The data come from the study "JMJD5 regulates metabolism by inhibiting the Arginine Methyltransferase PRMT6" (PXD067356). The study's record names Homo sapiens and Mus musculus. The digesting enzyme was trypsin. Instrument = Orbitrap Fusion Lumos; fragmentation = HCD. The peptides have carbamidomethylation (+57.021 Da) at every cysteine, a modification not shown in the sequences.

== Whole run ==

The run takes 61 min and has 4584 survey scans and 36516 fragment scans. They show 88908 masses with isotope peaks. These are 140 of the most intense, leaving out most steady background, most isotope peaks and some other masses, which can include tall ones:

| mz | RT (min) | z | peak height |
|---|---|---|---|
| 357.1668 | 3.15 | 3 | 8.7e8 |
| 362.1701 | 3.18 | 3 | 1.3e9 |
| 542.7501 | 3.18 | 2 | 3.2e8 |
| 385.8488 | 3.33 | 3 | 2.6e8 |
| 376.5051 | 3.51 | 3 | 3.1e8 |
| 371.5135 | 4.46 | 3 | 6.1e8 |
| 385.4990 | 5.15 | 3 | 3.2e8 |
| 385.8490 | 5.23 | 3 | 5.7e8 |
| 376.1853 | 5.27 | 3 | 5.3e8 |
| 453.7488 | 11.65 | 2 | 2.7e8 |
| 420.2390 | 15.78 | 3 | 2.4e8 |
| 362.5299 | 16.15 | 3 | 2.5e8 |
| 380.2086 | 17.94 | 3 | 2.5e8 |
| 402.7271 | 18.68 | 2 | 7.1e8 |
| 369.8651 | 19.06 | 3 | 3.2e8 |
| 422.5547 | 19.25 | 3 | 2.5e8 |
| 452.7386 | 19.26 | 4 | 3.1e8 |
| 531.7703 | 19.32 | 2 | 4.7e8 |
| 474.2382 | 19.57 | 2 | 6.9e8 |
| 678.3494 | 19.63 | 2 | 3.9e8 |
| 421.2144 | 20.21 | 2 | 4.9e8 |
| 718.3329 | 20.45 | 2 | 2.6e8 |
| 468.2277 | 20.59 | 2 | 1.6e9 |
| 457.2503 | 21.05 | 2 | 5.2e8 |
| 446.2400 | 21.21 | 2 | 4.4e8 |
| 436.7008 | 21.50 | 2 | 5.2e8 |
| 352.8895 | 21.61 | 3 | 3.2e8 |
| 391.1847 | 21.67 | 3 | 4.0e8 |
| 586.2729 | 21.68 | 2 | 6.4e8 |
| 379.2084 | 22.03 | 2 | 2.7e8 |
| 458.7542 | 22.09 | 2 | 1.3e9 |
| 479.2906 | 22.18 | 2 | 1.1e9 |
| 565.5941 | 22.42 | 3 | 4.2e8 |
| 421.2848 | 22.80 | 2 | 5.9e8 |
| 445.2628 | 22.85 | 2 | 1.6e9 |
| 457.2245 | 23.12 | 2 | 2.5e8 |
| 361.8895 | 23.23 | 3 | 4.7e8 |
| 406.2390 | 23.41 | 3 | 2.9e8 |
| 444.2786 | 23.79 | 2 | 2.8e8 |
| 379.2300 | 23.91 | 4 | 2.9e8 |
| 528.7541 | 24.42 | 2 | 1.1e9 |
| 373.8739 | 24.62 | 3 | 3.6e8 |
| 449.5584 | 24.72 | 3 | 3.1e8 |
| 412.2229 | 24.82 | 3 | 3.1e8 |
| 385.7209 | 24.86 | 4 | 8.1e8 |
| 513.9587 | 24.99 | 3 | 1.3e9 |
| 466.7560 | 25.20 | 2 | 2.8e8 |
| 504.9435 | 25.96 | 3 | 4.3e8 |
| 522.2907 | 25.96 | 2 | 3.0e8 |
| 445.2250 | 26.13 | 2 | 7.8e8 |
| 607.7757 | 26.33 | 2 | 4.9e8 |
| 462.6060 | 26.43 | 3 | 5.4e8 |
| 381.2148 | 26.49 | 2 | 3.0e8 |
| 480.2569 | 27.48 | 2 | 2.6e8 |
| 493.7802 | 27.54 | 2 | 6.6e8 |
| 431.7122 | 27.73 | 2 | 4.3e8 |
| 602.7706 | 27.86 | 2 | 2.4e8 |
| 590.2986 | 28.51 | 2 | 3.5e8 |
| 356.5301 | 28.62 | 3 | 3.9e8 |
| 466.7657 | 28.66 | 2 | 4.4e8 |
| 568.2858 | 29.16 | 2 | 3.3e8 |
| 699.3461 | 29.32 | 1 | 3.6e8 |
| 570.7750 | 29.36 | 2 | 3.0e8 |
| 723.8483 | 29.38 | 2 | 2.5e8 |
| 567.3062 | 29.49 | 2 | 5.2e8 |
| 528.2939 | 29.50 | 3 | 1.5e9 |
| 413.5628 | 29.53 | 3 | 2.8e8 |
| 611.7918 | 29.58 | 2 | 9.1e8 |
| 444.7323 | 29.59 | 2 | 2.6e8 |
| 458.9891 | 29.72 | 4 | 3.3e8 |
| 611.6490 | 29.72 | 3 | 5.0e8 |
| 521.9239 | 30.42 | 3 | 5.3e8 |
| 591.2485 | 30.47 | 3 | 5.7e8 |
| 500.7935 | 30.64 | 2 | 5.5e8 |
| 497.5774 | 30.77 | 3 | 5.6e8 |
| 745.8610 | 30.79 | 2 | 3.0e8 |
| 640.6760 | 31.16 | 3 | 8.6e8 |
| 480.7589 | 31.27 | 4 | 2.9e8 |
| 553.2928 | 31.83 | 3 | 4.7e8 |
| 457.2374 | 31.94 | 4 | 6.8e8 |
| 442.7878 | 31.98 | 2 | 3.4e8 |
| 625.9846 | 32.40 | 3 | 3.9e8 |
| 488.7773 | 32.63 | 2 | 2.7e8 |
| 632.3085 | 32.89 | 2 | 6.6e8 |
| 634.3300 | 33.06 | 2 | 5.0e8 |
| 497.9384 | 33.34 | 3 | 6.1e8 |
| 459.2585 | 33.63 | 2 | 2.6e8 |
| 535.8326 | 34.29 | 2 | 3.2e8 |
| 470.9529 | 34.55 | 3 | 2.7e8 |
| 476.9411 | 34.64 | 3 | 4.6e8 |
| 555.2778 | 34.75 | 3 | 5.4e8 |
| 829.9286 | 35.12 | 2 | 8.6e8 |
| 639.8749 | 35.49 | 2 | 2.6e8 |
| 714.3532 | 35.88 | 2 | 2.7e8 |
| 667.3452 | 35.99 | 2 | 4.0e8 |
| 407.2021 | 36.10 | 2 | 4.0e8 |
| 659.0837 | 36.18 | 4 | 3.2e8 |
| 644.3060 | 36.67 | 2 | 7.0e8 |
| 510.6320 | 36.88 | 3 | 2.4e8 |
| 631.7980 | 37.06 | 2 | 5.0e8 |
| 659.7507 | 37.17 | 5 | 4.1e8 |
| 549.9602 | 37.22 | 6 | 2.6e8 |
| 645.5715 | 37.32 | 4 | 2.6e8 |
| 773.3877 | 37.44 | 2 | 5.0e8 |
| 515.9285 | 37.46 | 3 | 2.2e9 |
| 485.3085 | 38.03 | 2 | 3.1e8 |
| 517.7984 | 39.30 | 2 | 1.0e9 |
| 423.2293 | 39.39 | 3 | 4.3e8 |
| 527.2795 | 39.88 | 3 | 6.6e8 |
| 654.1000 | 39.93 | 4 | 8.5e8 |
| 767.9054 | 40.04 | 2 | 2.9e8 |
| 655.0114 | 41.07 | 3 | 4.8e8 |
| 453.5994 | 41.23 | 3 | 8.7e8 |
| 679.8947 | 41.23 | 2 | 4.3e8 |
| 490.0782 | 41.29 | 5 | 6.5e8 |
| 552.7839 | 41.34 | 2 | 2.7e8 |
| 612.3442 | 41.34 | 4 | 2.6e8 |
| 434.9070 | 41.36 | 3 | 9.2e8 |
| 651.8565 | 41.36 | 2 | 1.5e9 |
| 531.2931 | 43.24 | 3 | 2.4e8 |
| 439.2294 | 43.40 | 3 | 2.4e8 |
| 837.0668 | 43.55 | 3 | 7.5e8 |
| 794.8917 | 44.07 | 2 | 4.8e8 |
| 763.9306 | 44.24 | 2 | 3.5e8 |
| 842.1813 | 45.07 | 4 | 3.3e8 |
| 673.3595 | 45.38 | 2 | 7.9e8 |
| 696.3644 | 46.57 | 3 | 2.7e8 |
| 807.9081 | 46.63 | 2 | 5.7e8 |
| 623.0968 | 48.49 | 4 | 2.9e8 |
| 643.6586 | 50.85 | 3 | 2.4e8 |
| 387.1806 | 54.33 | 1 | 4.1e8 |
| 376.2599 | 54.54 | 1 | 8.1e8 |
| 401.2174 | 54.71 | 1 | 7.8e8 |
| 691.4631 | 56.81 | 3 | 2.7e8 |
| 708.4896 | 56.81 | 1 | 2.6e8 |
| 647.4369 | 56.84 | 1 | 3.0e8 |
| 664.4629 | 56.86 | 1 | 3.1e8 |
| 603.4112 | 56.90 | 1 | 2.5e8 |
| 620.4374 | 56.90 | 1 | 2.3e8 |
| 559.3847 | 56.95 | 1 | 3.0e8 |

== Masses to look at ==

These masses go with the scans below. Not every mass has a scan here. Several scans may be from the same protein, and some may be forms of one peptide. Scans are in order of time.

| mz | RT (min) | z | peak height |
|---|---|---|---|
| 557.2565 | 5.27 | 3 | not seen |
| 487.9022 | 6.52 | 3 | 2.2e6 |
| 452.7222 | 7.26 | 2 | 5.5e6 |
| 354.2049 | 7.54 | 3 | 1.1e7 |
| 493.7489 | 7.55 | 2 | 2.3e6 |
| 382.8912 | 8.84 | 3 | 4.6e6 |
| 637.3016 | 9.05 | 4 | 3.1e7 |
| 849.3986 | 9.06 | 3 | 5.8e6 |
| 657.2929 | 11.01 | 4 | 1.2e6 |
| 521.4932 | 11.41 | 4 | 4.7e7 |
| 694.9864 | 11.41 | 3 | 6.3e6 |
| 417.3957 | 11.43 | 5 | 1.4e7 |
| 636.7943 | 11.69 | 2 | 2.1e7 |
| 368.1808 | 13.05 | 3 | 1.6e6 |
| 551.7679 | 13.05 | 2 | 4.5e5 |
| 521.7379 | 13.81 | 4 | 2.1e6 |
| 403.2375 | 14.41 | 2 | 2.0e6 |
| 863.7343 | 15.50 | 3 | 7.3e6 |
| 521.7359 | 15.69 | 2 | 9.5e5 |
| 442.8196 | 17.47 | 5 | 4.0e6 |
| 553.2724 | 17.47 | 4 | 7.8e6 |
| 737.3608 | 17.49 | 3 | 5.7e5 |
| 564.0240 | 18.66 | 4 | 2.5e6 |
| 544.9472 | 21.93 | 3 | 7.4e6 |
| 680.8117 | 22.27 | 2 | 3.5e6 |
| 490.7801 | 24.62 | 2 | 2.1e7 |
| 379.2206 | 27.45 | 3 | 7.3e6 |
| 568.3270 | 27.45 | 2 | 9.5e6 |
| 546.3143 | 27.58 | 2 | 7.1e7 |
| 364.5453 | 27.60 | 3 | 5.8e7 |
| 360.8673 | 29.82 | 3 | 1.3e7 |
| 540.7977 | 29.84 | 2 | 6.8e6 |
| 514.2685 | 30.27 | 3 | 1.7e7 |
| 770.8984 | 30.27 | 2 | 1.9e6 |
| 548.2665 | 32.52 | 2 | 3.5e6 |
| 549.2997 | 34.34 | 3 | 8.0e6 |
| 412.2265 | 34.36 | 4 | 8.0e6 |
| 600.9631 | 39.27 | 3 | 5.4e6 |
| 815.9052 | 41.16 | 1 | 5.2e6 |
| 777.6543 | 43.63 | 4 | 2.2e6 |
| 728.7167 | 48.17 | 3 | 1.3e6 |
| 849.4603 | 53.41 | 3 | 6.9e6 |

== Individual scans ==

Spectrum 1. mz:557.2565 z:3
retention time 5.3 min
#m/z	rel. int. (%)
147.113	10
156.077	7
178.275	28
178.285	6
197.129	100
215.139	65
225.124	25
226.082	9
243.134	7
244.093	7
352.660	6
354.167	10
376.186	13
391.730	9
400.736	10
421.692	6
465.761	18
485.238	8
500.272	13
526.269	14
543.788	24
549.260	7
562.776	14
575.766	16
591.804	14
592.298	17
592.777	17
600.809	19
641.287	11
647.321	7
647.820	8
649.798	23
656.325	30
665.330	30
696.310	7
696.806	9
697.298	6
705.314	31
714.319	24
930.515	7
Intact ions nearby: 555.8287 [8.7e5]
Fragment annotation: 147.113: y1, 930.515: y8, 465.761: y8^2, 549.260: y9^2, 592.777: y10^2, 649.798: y11^2, 714.319: y12^2, 243.134: b2, 500.272: y9-H3PO4^2, 543.788: y10-H3PO4^2, 600.809: y11-H3PO4^2, 641.287: y11-NH3^2, 665.330: y12-H3PO4^2, 705.314: y12-H2O^2, 225.124: b2-H2O, 354.167: b3-H2O, 215.139: a2, 226.082: EN-H2O internal, 244.093: EN internal
Proposed peptide: EIENSS(+79.97)PNRNSSKK (fairly high)

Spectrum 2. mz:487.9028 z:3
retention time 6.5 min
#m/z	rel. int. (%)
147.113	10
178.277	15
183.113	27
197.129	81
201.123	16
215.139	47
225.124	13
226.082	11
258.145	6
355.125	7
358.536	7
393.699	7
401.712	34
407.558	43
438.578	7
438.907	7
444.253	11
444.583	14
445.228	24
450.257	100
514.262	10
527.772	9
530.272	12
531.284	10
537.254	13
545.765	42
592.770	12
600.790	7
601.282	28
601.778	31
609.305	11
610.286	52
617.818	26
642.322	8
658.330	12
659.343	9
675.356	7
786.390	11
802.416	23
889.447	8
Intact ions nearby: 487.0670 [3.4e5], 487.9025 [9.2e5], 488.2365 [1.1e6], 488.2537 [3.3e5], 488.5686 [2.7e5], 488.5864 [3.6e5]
Against scan 1, the neutral mass is about 208.06 Da lighter. Shared peaks include scan 1's y1. Moved by the same mass, divided by the ion's charge: that scan's y9^2 to 445.228 (y8^2 here), y11^2 to 545.765 (y10^2 here), y12^2 to 610.286 (y11^2 here).
Fragment annotation: 147.113: y1, 802.416: y7, 401.712: y7^2, 889.447: y8, 445.228: y8^2, 545.765: y10^2, 610.286: y11^2, 537.254: y10-NH3^2, 601.282: y11-H2O^2, 601.778: y11-NH3^2, 225.124: b2-H2O, 215.139: a2
Proposed peptide: EIENSSPNRNSSK (fairly high)

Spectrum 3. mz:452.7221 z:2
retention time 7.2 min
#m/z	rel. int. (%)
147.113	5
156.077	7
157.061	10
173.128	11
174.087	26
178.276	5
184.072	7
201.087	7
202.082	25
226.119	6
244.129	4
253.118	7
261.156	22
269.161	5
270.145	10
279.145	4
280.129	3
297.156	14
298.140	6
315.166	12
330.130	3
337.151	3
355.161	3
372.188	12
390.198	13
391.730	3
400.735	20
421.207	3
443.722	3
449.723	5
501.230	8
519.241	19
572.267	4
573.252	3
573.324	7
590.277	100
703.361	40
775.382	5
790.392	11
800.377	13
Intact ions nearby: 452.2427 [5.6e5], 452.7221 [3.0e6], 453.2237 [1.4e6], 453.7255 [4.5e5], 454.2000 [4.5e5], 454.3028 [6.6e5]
Fragment annotation: 147.113: y1, 261.156: y2, 390.198: y3, 519.241: y4, 590.277: y5, 703.361: y6, 790.392: y7, 202.082: b2, 315.166: b3, 244.129: y2-NH3, 372.188: y3-H2O, 501.230: y4-H2O, 572.267: y5-H2O, 573.252: y5-NH3, 184.072: b2-H2O, 297.156: b3-H2O, 298.140: b3-NH3, 174.087: a2, 201.087: AE internal, 330.130: AEE internal
Proposed peptide: NSIAEENK (high)

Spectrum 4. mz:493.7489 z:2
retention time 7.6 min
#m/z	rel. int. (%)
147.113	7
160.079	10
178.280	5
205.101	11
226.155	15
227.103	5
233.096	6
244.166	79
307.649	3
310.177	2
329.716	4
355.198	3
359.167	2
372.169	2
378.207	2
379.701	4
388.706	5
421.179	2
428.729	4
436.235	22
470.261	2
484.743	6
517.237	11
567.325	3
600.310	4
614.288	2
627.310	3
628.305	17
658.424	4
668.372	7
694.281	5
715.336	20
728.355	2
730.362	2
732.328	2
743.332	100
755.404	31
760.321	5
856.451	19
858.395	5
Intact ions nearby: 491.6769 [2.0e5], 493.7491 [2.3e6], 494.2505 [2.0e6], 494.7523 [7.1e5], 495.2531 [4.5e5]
Fragment annotation: 147.113: y1, 244.166: y2, 470.261: y4, 436.235: y8^2, 359.167: b3, 517.237: b5, 614.288: b6, 307.649: b6^2, 743.332: b7, 372.169: b7^2, 226.155: y2-H2O, 355.198: y3-H2O, 715.336: a7, 484.743: p-H2O^2, 227.103: PE internal
Proposed peptide: DSRSAPEPK (high)

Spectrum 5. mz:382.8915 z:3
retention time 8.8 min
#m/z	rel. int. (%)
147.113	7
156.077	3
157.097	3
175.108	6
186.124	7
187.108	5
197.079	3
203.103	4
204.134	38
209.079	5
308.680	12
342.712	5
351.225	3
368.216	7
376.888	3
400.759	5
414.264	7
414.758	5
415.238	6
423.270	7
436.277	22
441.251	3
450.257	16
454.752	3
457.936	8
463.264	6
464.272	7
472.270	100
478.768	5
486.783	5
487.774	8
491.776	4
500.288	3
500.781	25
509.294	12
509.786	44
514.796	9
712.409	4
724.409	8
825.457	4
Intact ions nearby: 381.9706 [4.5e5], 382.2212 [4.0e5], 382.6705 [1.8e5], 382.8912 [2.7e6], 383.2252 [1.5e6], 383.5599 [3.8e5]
Fragment annotation: 147.113: y1, 204.134: y2, 203.103: b2, 308.680: b5^2, 414.758: b7^2, 472.270: b8^2, 500.781: b9^2, 186.124: y2-H2O, 187.108: y2-NH3, 464.272: y8-NH3^2, 514.796: y9-NH3^2, 712.409: b6-NH3, 463.264: b8-H2O^2, 491.776: b9-H2O^2, 175.108: a2, 376.888: p-H2O^3
Proposed peptide: TTTRRIVDGK (high)

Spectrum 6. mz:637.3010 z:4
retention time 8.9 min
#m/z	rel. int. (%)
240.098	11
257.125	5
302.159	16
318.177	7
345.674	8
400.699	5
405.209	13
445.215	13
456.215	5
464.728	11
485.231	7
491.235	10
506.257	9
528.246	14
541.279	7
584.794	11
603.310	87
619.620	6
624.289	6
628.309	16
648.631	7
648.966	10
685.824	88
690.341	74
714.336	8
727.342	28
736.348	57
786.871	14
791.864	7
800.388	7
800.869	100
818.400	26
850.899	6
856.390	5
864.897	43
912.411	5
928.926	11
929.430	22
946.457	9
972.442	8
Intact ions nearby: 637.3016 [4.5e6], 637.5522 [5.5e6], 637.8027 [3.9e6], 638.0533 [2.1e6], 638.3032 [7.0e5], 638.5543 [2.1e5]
Fragment annotation: 318.177: y4, 405.209: y5, 506.257: y6, 603.310: y7, 302.159: y7^2, 690.341: y8, 345.674: y8^2, 818.400: y9, 946.457: y10, 445.215: b4, 541.279: b10^2, 584.794: b11^2, 628.309: b12^2, 685.824: b13^2, 736.348: b14^2, 491.235: b14^3, 800.869: b15^2, 864.897: b16^2, 928.926: b17^2, 619.620: b17^3, 972.442: b18^2, 648.631: b18^3, 800.388: y9-H2O, 400.699: y9-H2O^2, 929.430: y10-NH3, 464.728: y10-H2O^2, 727.342: b14-H2O^2, 791.864: b15-H2O^2, 856.390: b16-NH3^2, 257.125: QQ internal, 648.966: b18^3 iso1
Proposed peptide: RSSNPPARSQSSDTEQQSPTSGGGK (high)

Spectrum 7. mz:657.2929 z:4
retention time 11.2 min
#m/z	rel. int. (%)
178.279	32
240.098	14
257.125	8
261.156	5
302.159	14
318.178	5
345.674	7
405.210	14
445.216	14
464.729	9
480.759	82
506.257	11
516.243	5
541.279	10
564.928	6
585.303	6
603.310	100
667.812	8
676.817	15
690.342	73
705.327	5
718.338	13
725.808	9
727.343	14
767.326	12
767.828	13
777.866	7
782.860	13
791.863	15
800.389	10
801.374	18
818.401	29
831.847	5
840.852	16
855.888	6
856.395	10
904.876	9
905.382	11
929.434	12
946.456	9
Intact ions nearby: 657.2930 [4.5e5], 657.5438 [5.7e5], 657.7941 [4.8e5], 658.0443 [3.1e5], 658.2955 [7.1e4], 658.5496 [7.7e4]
Compared with scan 6, this peptide measures about 79.97 Da heavier. Recurring here: that scan's y5, y6, y7, y7^2, y8, y8^2, y9 and y10. Shifted by that mass, divided by the ion's charge: scan 6's b13^2 to 725.808, b15^2 to 840.852, b16^2 to 904.876.
Fragment annotation: 261.156: y3, 318.178: y4, 405.210: y5, 506.257: y6, 603.310: y7, 302.159: y7^2, 690.342: y8, 345.674: y8^2, 818.401: y9, 946.456: y10, 445.216: b4, 541.279: b10^2, 725.808: b13^2, 840.852: b15^2, 904.876: b16^2, 585.303: y7-H2O, 800.389: y9-H2O, 801.374: y9-NH3, 929.434: y10-NH3, 464.729: y10-H2O^2, 676.817: b13-H3PO4^2, 727.343: b14-H3PO4^2, 767.326: b14-H2O^2, 791.863: b15-H3PO4^2, 831.847: b15-H2O^2, 855.888: b16-H3PO4^2, 257.125: QQ internal, 767.828: b14-H2O^2 iso1, 856.395: b16-H3PO4^2 iso1, 905.382: b16^2 iso1
Proposed peptide: RSSNPPARSQS(+79.97)SDTEQQSPTSGGGK (low) or RSSNPPARSQSS(+79.97)DTEQQSPTSGGGK (low)
Too few site-determining ions to place the modification firmly.

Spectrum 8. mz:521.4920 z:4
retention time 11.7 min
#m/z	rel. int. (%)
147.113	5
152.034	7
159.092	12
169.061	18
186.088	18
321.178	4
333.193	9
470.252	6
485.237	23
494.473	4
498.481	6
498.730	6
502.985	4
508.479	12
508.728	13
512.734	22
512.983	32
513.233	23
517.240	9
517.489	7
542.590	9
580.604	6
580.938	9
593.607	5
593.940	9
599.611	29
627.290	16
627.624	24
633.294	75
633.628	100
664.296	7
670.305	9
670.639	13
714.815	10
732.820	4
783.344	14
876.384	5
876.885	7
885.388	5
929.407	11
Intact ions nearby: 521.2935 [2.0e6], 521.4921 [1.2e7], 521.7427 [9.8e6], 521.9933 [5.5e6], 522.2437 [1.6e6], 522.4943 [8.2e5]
Fragment annotation: 147.113: y1, 333.193: y2, 470.252: y3, 485.237: y8^2, 542.590: y15^3, 580.604: y16^3, 599.611: y17^3, 633.294: y18^3, 186.088: b2, 169.061: b2-NH3, 517.240: p-NH3^4, 159.092: W immonium, 517.489: p-NH3^4 iso1, 580.938: y16^3 iso1, 633.628: y18^3 iso1
Proposed peptide: GQTGNSSRGPGDGGNRDHWK (fairly high)

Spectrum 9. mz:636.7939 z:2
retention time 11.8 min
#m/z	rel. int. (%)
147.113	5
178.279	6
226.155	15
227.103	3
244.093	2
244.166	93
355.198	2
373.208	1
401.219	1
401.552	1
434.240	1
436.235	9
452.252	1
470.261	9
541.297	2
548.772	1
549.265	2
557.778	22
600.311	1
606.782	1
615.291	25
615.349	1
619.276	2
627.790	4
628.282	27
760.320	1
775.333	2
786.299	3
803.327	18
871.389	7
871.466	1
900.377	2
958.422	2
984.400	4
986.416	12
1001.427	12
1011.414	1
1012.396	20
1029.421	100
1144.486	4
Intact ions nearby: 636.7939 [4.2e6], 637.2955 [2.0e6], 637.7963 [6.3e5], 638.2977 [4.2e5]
Relative to scan 4, this peptide measures about 286.09 Da heavier. The peaks in common include that scan's y1, y2, y4 and y8^2. Moved by the same mass: scan 4's b5 to 803.327 (b7 here), b6 to 900.377 (b8 here), b7 to 1029.421 (b9 here).
Fragment annotation: 147.113: y1, 244.166: y2, 373.208: y3, 470.261: y4, 541.297: y5, 871.466: y8, 436.235: y8^2, 557.778: y10^2, 803.327: b7, 900.377: b8, 1029.421: b9, 226.155: y2-H2O, 355.198: y3-H2O, 452.252: y4-H2O, 548.772: y10-H2O^2, 549.265: y10-NH3^2, 786.299: b7-NH3, 1011.414: b9-H2O, 1012.396: b9-NH3, 775.333: a7, 1001.427: a9, 627.790: p-H2O^2, 628.282: p-NH3^2, 227.103: PE internal, 244.093: QD internal
Proposed peptide: (+43.01)-DQDSRSAPEPK (fairly high)

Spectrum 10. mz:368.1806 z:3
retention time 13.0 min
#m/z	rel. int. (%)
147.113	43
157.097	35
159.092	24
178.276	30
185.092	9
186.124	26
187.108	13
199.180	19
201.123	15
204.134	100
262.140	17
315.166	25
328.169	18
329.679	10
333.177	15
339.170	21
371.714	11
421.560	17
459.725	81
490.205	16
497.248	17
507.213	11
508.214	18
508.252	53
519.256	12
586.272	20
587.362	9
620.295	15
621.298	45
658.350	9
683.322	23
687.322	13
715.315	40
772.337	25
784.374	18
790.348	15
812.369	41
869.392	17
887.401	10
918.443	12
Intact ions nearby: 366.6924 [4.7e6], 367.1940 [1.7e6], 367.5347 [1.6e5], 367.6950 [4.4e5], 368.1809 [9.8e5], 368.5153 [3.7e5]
Fragment annotation: 147.113: y1, 204.134: y2, 333.177: y3, 519.256: y4, 918.443: y7, 459.725: y7^2, 508.252: y8^2, 339.170: y8^3, 185.092: b2, 186.124: y2-H2O, 187.108: y2-NH3, 315.166: y3-H2O, 157.097: a2, 497.248: PNRE internal, 586.272: NREW internal, 683.322: PNREW internal, 812.369: PNREWE internal, 159.092: W immonium
Proposed peptide: SPNREWEGK (high)

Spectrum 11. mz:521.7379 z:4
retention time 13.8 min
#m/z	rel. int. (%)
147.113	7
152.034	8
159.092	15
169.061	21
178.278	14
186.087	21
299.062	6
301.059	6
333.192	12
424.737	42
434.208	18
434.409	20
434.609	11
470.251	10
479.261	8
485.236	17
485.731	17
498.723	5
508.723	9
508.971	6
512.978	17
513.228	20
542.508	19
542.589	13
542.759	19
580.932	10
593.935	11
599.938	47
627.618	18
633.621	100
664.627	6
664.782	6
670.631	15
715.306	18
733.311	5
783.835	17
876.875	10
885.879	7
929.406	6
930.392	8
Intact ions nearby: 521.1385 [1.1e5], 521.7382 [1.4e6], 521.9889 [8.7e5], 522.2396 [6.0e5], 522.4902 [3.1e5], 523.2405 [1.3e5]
Fragment annotation: 147.113: y1, 333.192: y2, 470.251: y3, 485.236: y8^2, 542.589: y15^3, 580.932: y16^3, 599.938: y17^3, 633.621: y18^3, 186.087: b2, 169.061: b2-NH3, 159.092: W immonium
Proposed peptide: GQTGN(+0.98)SSRGPGDGGNRDHWK (very low) or GQTGNSSRGPGDGGN(+0.98)RDHWK (very low)
Too few site-determining ions to place the modification firmly.

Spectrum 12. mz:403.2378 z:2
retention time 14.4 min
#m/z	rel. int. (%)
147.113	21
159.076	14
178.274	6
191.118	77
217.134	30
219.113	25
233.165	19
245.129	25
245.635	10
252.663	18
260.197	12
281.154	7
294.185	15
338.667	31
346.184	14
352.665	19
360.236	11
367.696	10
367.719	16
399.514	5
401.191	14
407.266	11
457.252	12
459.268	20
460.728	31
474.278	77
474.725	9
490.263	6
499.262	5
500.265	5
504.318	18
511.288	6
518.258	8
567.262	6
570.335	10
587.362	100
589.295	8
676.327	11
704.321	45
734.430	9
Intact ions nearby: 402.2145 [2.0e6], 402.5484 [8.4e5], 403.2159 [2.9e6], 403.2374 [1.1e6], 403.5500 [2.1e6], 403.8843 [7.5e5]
Fragment annotation: 147.113: y1, 360.236: y3, 474.278: y4, 587.362: y5, 294.185: y5^2, 734.430: y6, 367.719: y6^2, 219.113: b2, 457.252: y4-NH3, 570.335: y5-NH3, 191.118: a2
Proposed peptide: AFINGRK (high)

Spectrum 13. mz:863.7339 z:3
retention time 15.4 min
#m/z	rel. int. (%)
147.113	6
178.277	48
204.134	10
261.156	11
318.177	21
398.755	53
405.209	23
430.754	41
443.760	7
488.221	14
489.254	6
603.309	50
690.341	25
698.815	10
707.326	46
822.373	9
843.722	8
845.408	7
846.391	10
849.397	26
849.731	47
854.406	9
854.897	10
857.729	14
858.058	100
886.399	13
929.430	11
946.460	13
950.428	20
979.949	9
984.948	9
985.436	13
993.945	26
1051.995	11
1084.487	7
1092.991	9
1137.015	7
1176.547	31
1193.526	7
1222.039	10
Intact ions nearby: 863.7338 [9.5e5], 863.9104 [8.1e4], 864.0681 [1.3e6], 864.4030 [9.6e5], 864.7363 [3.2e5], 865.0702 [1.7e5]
Fragment annotation: 147.113: y1, 204.134: y2, 261.156: y3, 318.177: y4, 405.209: y5, 603.309: y7, 690.341: y8, 946.460: y10, 1176.547: y12, 488.221: b4, 707.326: b13^2, 822.373: b15^2, 886.399: b16^2, 950.428: b17^2, 993.945: b18^2, 1092.991: b20^2, 1193.526: b23^2, 1222.039: b24^2, 929.430: y10-NH3, 698.815: b13-NH3^2, 984.948: b18-H2O^2, 985.436: b18-NH3^2, 1084.487: b20-NH3^2, 857.729: p-H2O^3, 858.058: p-NH3^3
Proposed peptide: (+43.01)-RSSNPPARSQSSDTEQQSPTSGGGK (very low)

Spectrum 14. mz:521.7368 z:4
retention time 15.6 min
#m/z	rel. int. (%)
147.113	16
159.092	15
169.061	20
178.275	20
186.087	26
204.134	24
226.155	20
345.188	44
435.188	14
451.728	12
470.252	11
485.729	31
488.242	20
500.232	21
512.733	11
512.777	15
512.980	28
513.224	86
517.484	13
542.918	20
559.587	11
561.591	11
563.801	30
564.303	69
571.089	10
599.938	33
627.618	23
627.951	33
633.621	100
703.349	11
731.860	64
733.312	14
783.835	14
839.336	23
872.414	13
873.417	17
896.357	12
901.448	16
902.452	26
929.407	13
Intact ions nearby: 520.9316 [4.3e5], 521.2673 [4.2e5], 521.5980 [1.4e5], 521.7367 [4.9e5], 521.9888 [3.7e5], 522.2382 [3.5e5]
Against scan 8, this peptide measures about 0.98 Da heavier. The peaks in common include scan 8's b2, y1 and y3. Moved by the same mass, divided by the ion's charge: that scan's y8^2 to 485.729, y15^3 to 542.918, y17^3 to 599.938, y18^3 to 633.621.
Fragment annotation: 147.113: y1, 470.252: y3, 485.729: y8^2, 542.918: y15^3, 599.938: y17^3, 633.621: y18^3, 186.087: b2, 500.232: b11^2, 169.061: b2-NH3, 517.484: p-NH3^4, 159.092: W immonium
Proposed peptide: GQTGNSSRGPGDGGN(+0.98)RDHWK (low) or GQTGNSSRGPGDGGNR(+0.98)DHWK (very low)
Too few site-determining ions to place the modification firmly.

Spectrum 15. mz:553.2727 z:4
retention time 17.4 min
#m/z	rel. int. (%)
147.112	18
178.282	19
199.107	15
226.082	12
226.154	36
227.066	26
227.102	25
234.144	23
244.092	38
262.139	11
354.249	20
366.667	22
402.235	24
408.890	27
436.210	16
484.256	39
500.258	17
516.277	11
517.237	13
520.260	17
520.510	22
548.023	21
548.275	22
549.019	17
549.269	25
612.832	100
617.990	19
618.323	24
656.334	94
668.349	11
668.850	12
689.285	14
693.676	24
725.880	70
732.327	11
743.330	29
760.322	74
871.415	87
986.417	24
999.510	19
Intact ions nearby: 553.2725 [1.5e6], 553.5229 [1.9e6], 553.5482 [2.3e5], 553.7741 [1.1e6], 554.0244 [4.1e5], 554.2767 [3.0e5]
Fragment annotation: 147.112: y1, 234.144: y2, 402.235: y4, 516.277: y5, 871.415: y8, 436.210: y8^2, 999.510: y9, 500.258: y9^2, 612.832: y11^2, 408.890: y11^3, 725.880: y13^2, 484.256: y13^3, 617.990: y17^3, 656.334: y18^3, 244.092: b2, 689.285: b6, 760.322: b7, 986.417: b9, 668.349: y12-H2O^2, 226.082: b2-H2O, 227.066: b2-NH3, 732.327: a7, 549.019: p-NH3^4, 199.107: PE-CO internal, 226.154: PK internal, 227.102: PE internal, 354.249: PKK internal, 549.269: p-NH3^4 iso1, 618.323: y17^3 iso1, 668.850: y12-H2O^2 iso1
Proposed peptide: DQDSRSAPEPKKPEENPASK (high)

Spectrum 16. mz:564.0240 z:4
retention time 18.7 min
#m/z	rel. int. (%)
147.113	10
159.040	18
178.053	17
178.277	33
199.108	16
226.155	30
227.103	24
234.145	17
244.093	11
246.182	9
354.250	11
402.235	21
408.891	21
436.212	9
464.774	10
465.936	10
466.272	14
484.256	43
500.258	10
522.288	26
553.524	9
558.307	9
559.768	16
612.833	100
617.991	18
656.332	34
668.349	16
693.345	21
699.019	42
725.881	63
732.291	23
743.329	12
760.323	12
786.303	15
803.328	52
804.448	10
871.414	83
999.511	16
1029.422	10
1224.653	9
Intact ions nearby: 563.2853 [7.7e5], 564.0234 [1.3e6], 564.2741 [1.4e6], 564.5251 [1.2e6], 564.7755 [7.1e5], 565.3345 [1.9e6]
Against scan 15, this peptide measures about 43.01 Da heavier. Recurring here: that scan's y9, y9^2, y11^2, y11^3, y13^2, y13^3, y17^3 and y18^3. Shifted by that mass: that scan's b6 to 732.291, b7 to 803.328, b9 to 1029.422.
Fragment annotation: 147.113: y1, 234.145: y2, 402.235: y4, 871.414: y8, 436.212: y8^2, 999.511: y9, 500.258: y9^2, 1224.653: y11, 612.833: y11^2, 408.891: y11^3, 725.881: y13^2, 484.256: y13^3, 617.991: y17^3, 656.332: y18^3, 699.019: y19^3, 159.040: b1, 732.291: b6, 803.328: b7, 1029.422: b9, 668.349: y12-H2O^2, 786.303: b7-NH3, 559.768: p-NH3^4, 199.108: PE-CO internal, 226.155: PK internal, 227.103: PE internal, 244.093: QD internal, 354.250: PKK internal
Proposed peptide: (+43.01)-DQDSRSAPEPKKPEENPASK (medium)

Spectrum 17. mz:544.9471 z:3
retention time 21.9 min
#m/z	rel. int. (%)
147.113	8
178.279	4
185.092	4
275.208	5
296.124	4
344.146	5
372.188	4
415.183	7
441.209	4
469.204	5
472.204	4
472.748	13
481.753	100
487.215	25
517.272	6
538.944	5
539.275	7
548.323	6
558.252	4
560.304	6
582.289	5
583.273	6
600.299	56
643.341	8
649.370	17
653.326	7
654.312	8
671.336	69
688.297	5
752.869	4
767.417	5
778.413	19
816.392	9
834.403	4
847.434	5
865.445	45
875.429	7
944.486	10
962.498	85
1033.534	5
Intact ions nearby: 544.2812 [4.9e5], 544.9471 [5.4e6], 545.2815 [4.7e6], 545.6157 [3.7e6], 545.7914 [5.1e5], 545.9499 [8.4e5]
Fragment annotation: 147.113: y1, 275.208: y2, 548.323: y4, 649.370: y5, 778.413: y6, 865.445: y7, 962.498: y8, 481.753: y8^2, 1033.534: y9, 517.272: y9^2, 752.869: y13^2, 372.188: b3, 487.215: b4, 600.299: b5, 671.336: b6, 847.434: y7-H2O, 944.486: y8-H2O, 472.748: y8-H2O^2, 469.204: b4-H2O, 582.289: b5-H2O, 583.273: b5-NH3, 653.326: b6-H2O, 654.312: b6-NH3, 643.341: a6, 538.944: p-H2O^3, 539.275: p-NH3^3, 185.092: PS internal, 344.146: DDL internal, 415.183: DDLA internal, 472.204: QDDL internal, 688.297: PSETCL internal
Proposed peptide: KQDDLAPSETCLKK (high)

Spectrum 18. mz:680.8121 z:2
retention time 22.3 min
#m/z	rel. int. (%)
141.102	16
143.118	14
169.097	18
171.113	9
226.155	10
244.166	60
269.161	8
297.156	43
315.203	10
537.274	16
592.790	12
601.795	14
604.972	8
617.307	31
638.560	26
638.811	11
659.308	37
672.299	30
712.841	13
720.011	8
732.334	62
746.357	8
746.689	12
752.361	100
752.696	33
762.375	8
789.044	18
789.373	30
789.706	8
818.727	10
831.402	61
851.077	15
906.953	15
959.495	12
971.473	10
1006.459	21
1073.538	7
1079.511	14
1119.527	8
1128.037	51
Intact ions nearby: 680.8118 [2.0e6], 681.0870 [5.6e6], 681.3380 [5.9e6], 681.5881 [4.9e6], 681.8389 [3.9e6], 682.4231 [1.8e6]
Fragment annotation: 244.166: y2, 315.203: y3, 617.307: y6, 732.334: y7, 831.402: y8, 959.495: y9, 1073.538: y10, 537.274: y10^2, 601.795: y11^2, 226.155: y2-H2O, 592.790: y11-H2O^2, 672.299: p-NH3^2
Proposed peptide: (+43.01)-DENKVDGMNAPK (fairly high)

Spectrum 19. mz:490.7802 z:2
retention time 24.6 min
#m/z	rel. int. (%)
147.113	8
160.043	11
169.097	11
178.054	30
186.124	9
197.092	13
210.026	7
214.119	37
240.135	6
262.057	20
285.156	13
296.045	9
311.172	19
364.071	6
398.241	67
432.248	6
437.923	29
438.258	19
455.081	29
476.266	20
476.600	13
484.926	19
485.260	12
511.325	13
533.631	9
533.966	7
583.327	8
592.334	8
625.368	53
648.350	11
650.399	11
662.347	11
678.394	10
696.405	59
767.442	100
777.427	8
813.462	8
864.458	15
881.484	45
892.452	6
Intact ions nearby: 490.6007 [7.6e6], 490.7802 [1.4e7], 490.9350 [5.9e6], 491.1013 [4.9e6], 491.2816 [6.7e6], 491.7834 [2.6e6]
Fragment annotation: 147.113: y1, 398.241: y4, 511.325: y5, 625.368: y6, 696.405: y7, 767.442: y8, 881.484: y9, 214.119: b2, 285.156: b3, 864.458: y9-NH3, 197.092: b2-NH3, 186.124: a2
Proposed peptide: VNAANLPGPK (high)

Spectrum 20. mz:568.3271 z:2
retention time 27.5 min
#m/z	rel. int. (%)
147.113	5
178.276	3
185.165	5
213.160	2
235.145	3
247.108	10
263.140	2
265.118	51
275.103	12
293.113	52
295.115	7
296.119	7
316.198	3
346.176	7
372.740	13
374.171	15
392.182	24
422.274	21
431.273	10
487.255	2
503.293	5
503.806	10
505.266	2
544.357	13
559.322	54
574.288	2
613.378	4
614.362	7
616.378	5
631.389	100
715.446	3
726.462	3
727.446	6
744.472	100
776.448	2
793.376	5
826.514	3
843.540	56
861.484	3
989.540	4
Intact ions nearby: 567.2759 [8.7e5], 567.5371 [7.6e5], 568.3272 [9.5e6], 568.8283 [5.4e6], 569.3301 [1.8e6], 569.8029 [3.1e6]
Fragment annotation: 147.113: y1, 431.273: y3, 544.357: y4, 631.389: y5, 316.198: y5^2, 744.472: y6, 372.740: y6^2, 843.540: y7, 422.274: y7^2, 503.806: y8^2, 293.113: b2, 392.182: b3, 505.266: b4, 861.484: b7, 989.540: b8, 613.378: y5-H2O, 614.362: y5-NH3, 726.462: y6-H2O, 727.446: y6-NH3, 826.514: y7-NH3, 275.103: b2-H2O, 374.171: b3-H2O, 487.255: b4-H2O, 574.288: b5-H2O, 265.118: a2, 559.322: p-H2O^2, 185.165: VI-CO internal, 213.160: VI internal, 235.145: YV-CO internal, 263.140: YV internal
Proposed peptide: EYVISIRQK (high)

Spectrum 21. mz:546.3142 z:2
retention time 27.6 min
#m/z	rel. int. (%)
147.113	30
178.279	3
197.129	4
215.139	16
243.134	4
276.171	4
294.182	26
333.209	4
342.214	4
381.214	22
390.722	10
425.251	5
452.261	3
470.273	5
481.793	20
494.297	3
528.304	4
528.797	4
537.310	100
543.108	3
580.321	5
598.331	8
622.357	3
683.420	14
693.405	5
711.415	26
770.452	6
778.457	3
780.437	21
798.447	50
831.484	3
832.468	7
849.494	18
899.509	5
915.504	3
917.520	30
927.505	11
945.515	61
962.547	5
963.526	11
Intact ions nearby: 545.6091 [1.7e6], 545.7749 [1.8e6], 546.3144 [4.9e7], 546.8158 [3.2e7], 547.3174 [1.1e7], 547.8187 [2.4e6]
Fragment annotation: 147.113: y1, 294.182: y2, 381.214: y3, 494.297: y4, 622.357: y5, 778.457: y6, 849.494: y7, 425.251: y7^2, 481.793: y8^2, 243.134: b2, 470.273: b4, 598.331: b5, 711.415: b6, 798.447: b7, 945.515: b8, 276.171: y2-H2O, 831.484: y7-H2O, 832.468: y7-NH3, 452.261: b4-H2O, 580.321: b5-H2O, 693.405: b6-H2O, 780.437: b7-H2O, 390.722: b7-H2O^2, 927.505: b8-H2O, 215.139: a2, 683.420: a6, 770.452: a7, 917.520: a8, 537.310: p-H2O^2
Proposed peptide: ELARQISFK (high)

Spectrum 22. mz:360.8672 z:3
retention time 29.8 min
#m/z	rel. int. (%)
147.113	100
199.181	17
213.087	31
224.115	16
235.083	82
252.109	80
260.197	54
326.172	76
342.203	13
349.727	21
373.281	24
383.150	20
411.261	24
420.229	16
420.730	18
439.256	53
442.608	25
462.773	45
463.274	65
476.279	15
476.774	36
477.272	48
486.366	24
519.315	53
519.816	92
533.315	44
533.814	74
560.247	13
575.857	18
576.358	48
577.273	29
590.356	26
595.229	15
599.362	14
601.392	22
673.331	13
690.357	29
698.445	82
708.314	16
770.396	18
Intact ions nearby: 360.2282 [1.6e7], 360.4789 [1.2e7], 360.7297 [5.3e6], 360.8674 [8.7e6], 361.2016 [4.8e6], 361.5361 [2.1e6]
Fragment annotation: 147.113: y1, 260.197: y2, 373.281: y3, 486.366: y4, 601.392: y5, 698.445: y6, 349.727: y6^2, 383.150: b3, 595.229: b5, 708.314: b6, 326.172: PDL internal, 342.203: DLL internal, 439.256: PDLL internal
Proposed peptide: MNHPDLLIK (high)

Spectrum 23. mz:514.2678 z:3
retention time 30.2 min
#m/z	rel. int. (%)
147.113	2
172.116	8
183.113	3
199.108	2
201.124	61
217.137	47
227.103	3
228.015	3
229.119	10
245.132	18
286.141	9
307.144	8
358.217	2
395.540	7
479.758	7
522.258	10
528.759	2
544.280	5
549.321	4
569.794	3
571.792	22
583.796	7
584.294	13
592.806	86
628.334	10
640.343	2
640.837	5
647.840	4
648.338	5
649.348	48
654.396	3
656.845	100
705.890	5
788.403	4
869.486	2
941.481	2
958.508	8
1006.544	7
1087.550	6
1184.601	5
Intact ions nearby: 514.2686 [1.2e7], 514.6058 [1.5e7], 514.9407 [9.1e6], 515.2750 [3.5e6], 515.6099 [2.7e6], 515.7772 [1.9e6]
Fragment annotation: 147.113: y1, 307.144: y2, 522.258: y8^2, 571.792: y9^2, 628.334: y10^2, 656.845: y11^2, 229.119: b2, 286.141: b3, 647.840: y11-H2O^2, 648.338: y11-NH3^2, 201.124: a2
Proposed peptide: DLGLVLRDQSHCK (high)

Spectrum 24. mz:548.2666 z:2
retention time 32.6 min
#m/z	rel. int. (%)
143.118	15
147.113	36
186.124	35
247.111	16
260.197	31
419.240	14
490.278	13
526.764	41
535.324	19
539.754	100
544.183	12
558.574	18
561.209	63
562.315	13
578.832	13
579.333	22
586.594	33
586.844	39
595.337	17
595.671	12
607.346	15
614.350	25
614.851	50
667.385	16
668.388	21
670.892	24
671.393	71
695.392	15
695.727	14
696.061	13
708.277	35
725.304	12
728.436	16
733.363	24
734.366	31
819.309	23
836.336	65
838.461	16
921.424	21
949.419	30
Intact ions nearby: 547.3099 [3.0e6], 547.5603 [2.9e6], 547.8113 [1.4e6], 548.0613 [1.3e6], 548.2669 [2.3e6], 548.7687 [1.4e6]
Fragment annotation: 147.113: y1, 260.197: y2, 535.324: y4, 561.209: b4, 708.277: b5, 836.336: b6, 949.419: b7, 544.183: b4-NH3, 819.309: b6-NH3, 921.424: a7, 539.754: p-NH3^2
Proposed peptide: (+43.01)-RMDDFQLK (medium)

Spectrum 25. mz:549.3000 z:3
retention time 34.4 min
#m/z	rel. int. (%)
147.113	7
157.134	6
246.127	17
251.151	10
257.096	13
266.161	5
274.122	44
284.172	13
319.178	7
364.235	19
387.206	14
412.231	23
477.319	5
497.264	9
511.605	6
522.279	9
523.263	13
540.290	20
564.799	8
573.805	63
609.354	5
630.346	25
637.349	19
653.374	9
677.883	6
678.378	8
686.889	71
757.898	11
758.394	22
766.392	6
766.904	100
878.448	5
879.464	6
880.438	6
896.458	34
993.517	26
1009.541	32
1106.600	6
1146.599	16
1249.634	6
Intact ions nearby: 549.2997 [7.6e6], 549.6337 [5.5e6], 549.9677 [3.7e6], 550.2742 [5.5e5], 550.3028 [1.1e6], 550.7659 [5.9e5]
Fragment annotation: 147.113: y1, 284.172: y2, 412.231: y4, 540.290: y5, 653.374: y6, 896.458: y8, 1009.541: y9, 1146.599: y10, 573.805: y10^2, 630.346: y11^2, 686.889: y12^2, 766.904: y13^2, 511.605: y13^3, 274.122: b2, 387.206: b3, 637.349: b5, 319.178: b5^2, 993.517: b8, 497.264: b8^2, 1106.600: b9, 266.161: y2-H2O, 523.263: y5-NH3, 878.448: y8-H2O, 564.799: y10-H2O^2, 677.883: y12-H2O^2, 678.378: y12-NH3^2, 757.898: y13-H2O^2, 758.394: y13-NH3^2, 246.127: a2, 609.354: a5, 251.151: IH internal, 364.235: LIH internal, 477.319: LIHI internal
Proposed peptide: LCLIHIENIQGAHK (high)

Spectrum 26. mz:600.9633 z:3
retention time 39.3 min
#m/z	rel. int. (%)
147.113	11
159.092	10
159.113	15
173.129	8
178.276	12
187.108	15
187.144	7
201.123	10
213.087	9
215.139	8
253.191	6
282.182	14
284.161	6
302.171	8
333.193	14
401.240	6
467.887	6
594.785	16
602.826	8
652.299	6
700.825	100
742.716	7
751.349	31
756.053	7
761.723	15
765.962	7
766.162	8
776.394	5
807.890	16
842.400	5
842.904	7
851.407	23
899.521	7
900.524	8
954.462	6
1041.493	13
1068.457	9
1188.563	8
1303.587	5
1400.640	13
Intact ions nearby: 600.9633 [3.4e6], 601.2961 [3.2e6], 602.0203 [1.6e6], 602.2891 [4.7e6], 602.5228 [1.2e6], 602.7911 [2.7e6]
Fragment annotation: 147.113: y1, 333.193: y2, 954.462: y7, 1041.493: y8, 1188.563: y9, 594.785: y9^2, 1303.587: y10, 652.299: y10^2, 1400.640: y11, 700.825: y11^2, 751.349: y12^2, 807.890: y13^2, 851.407: y14^2, 187.108: b2, 401.240: b4, 842.400: y14-H2O^2, 282.182: b3-H2O, 159.113: a2, 173.129: SL-CO internal, 187.144: LT-CO internal, 201.123: SL internal, 213.087: PD internal, 215.139: LT internal, 284.161: SLT-H2O internal, 302.171: SLT internal, 159.092: W immonium, 842.904: y14-H2O^2 iso1
Proposed peptide: VSLTPDFSACRAYWK (high)

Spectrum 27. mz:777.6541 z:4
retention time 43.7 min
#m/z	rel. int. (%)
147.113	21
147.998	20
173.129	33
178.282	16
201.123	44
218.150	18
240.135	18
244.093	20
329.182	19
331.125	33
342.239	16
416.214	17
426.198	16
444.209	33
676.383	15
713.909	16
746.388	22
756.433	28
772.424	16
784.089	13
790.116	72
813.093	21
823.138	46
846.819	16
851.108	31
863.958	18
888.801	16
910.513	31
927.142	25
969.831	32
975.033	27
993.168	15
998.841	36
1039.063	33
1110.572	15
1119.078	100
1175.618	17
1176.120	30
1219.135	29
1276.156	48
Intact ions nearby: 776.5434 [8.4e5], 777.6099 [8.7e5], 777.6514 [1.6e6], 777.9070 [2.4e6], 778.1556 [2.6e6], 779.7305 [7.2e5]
Fragment annotation: 147.113: y1, 218.150: y2, 910.513: y16^2, 975.033: y17^2, 1039.063: y18^2, 1119.078: y19^2, 746.388: y19^3, 1175.618: y20^2, 784.089: y20^3, 1219.135: y21^2, 813.093: y21^3, 1276.156: y22^2, 851.108: y22^3, 888.801: y23^3, 927.142: y24^3, 969.831: y26^3, 998.841: y27^3, 201.123: b2, 329.182: b4, 444.209: b5, 1110.572: y19-NH3^2, 240.135: b3-H2O, 426.198: b5-H2O, 173.129: a2, 416.214: a5, 244.093: EN internal, 331.125: SGAD internal, 1176.120: y20^2 iso1
Proposed peptide: ISGADINSICQESGMLAVRENRYIVLAK (fairly high)

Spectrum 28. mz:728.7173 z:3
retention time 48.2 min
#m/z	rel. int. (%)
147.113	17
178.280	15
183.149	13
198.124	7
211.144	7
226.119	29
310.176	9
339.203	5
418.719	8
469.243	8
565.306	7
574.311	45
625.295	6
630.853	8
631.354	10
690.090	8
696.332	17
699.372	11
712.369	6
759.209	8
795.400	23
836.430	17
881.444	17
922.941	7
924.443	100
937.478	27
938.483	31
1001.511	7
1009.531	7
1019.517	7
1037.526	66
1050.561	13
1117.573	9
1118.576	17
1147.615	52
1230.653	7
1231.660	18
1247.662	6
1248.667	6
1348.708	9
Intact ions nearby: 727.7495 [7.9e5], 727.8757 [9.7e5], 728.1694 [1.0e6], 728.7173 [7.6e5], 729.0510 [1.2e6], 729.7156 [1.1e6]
Fragment annotation: 147.113: y1, 310.176: y2, 699.372: y5, 836.430: y6, 418.719: y6^2, 937.478: y7, 469.243: y7^2, 1050.561: y8, 1147.615: y9, 574.311: y9^2, 630.853: y10^2, 625.295: b5, 696.332: b6, 795.400: b7, 924.443: b8, 1037.526: b9, 1247.662: b11, 1348.708: b12, 881.444: b15^2, 1019.517: b17^2, 565.306: y9-H2O^2, 1009.531: a9, 183.149: LP-CO internal, 211.144: LP internal, 631.354: y10^2 iso1, 938.483: y7 iso1, 1248.667: b11 iso1
Proposed peptide: (-17.03)-QEVREAVELPLTHFELYK (high)

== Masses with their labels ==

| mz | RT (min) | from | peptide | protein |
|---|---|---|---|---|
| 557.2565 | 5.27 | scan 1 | EIENSS(+79.97)PNRNSSKK | TUT4 |
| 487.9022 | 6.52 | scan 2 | EIENSSPNRNSSK | TUT4 |
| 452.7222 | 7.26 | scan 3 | NSIAEENK | TUT4 |
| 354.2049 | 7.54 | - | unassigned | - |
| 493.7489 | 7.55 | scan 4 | DSRSAPEPK | EIF4B |
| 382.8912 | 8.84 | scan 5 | TTTRRIVDGK | KRT18 (or a close relative) |
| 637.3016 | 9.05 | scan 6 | RSSNPPARSQSSDTEQQSPTSGGGK | EIF4B |
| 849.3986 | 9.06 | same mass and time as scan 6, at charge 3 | RSSNPPARSQSSDTEQQSPTSGGGK | EIF4B |
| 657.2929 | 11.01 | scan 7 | RSSNPPARSQS(+79.97)SDTEQQSPTSGGGK (site uncertain) | EIF4B |
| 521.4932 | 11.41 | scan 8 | GQTGNSSRGPGDGGNRDHWK | EIF4B |
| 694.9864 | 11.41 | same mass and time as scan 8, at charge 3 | GQTGNSSRGPGDGGNRDHWK | EIF4B |
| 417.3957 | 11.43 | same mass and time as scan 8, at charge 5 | GQTGNSSRGPGDGGNRDHWK | EIF4B |
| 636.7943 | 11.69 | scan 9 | (+43.01)-DQDSRSAPEPK | EIF4B |
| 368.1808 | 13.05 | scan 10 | SPNREWEGK | Ncor1 |
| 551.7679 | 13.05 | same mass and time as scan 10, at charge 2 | SPNREWEGK | Ncor1 |
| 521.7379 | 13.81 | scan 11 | GQTGN(+0.98)SSRGPGDGGNRDHWK (only a guess) | EIF4B, if the peptide is right |
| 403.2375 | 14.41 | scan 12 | AFINGRK | TUT4 |
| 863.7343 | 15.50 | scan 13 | (+43.01)-RSSNPPARSQSSDTEQQSPTSGGGK (only a guess) | EIF4B, if the peptide is right |
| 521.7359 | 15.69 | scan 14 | GQTGNSSRGPGDGGN(+0.98)RDHWK (uncertain) | EIF4B, if the peptide is right |
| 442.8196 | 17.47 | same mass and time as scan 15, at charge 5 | DQDSRSAPEPKKPEENPASK | EIF4B |
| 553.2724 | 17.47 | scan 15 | DQDSRSAPEPKKPEENPASK | EIF4B |
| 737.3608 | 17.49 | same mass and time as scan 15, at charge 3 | DQDSRSAPEPKKPEENPASK | EIF4B |
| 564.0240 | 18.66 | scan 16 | (+43.01)-DQDSRSAPEPKKPEENPASK (uncertain) | EIF4B, if the peptide is right |
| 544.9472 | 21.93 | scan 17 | KQDDLAPSETCLKK | TUT4 |
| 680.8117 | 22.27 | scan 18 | (+43.01)-DENKVDGMNAPK | EIF4B |
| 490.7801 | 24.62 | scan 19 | VNAANLPGPK | TUT4 |
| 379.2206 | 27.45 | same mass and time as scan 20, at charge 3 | EYVISIRQK | TUT4 |
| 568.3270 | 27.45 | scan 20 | EYVISIRQK | TUT4 |
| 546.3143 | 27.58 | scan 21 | ELARQISFK | UBE2J1 |
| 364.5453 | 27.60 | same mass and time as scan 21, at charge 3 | ELARQISFK | UBE2J1 |
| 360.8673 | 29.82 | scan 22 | MNHPDLLIK | TUT4 |
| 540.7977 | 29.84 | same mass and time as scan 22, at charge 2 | MNHPDLLIK | TUT4 |
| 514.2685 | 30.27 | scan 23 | DLGLVLRDQSHCK | TUT4 |
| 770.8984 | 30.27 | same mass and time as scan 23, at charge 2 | DLGLVLRDQSHCK | TUT4 |
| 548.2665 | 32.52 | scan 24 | (+43.01)-RMDDFQLK (uncertain) | TUT4, if the peptide is right |
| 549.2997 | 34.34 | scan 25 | LCLIHIENIQGAHK | TUT4 |
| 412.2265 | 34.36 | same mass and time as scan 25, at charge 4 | LCLIHIENIQGAHK | TUT4 |
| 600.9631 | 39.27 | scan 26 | VSLTPDFSACRAYWK | RBFA |
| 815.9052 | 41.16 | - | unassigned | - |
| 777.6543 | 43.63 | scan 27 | ISGADINSICQESGMLAVRENRYIVLAK | PSMC4 |
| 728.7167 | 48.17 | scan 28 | (-17.03)-QEVREAVELPLTHFELYK | PSMC4 |
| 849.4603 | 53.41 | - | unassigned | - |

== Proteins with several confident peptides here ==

- Scans 1, 2, 3, 12, 17, 19, 20, 22, 23 and 25: 10 peptides of Terminal uridylyltransferase 4 (TUT4, Q5TAX3). These scans cover residues 44-57, 75-97, 308-321, 423-431, 581-588, 815-828, 1204-1212 and 1254-1260 of its 1644 residues. Scan 24 may belong here too.
- Scans 4, 6, 7, 8, 9, 15 and 18: 6 peptides of Eukaryotic translation initiation factor 4B (EIF4B, P23588). These scans cover residues 487-511, 526-557 and 567-586 of its 611 residues. Scans 11, 13, 14 and 16 may belong here too.
- Scans 27 and 28: 2 peptides of 26S proteasome regulatory subunit 6B (PSMC4, P43686). These scans cover residues 175-192 and 370-397 of its 418 residues.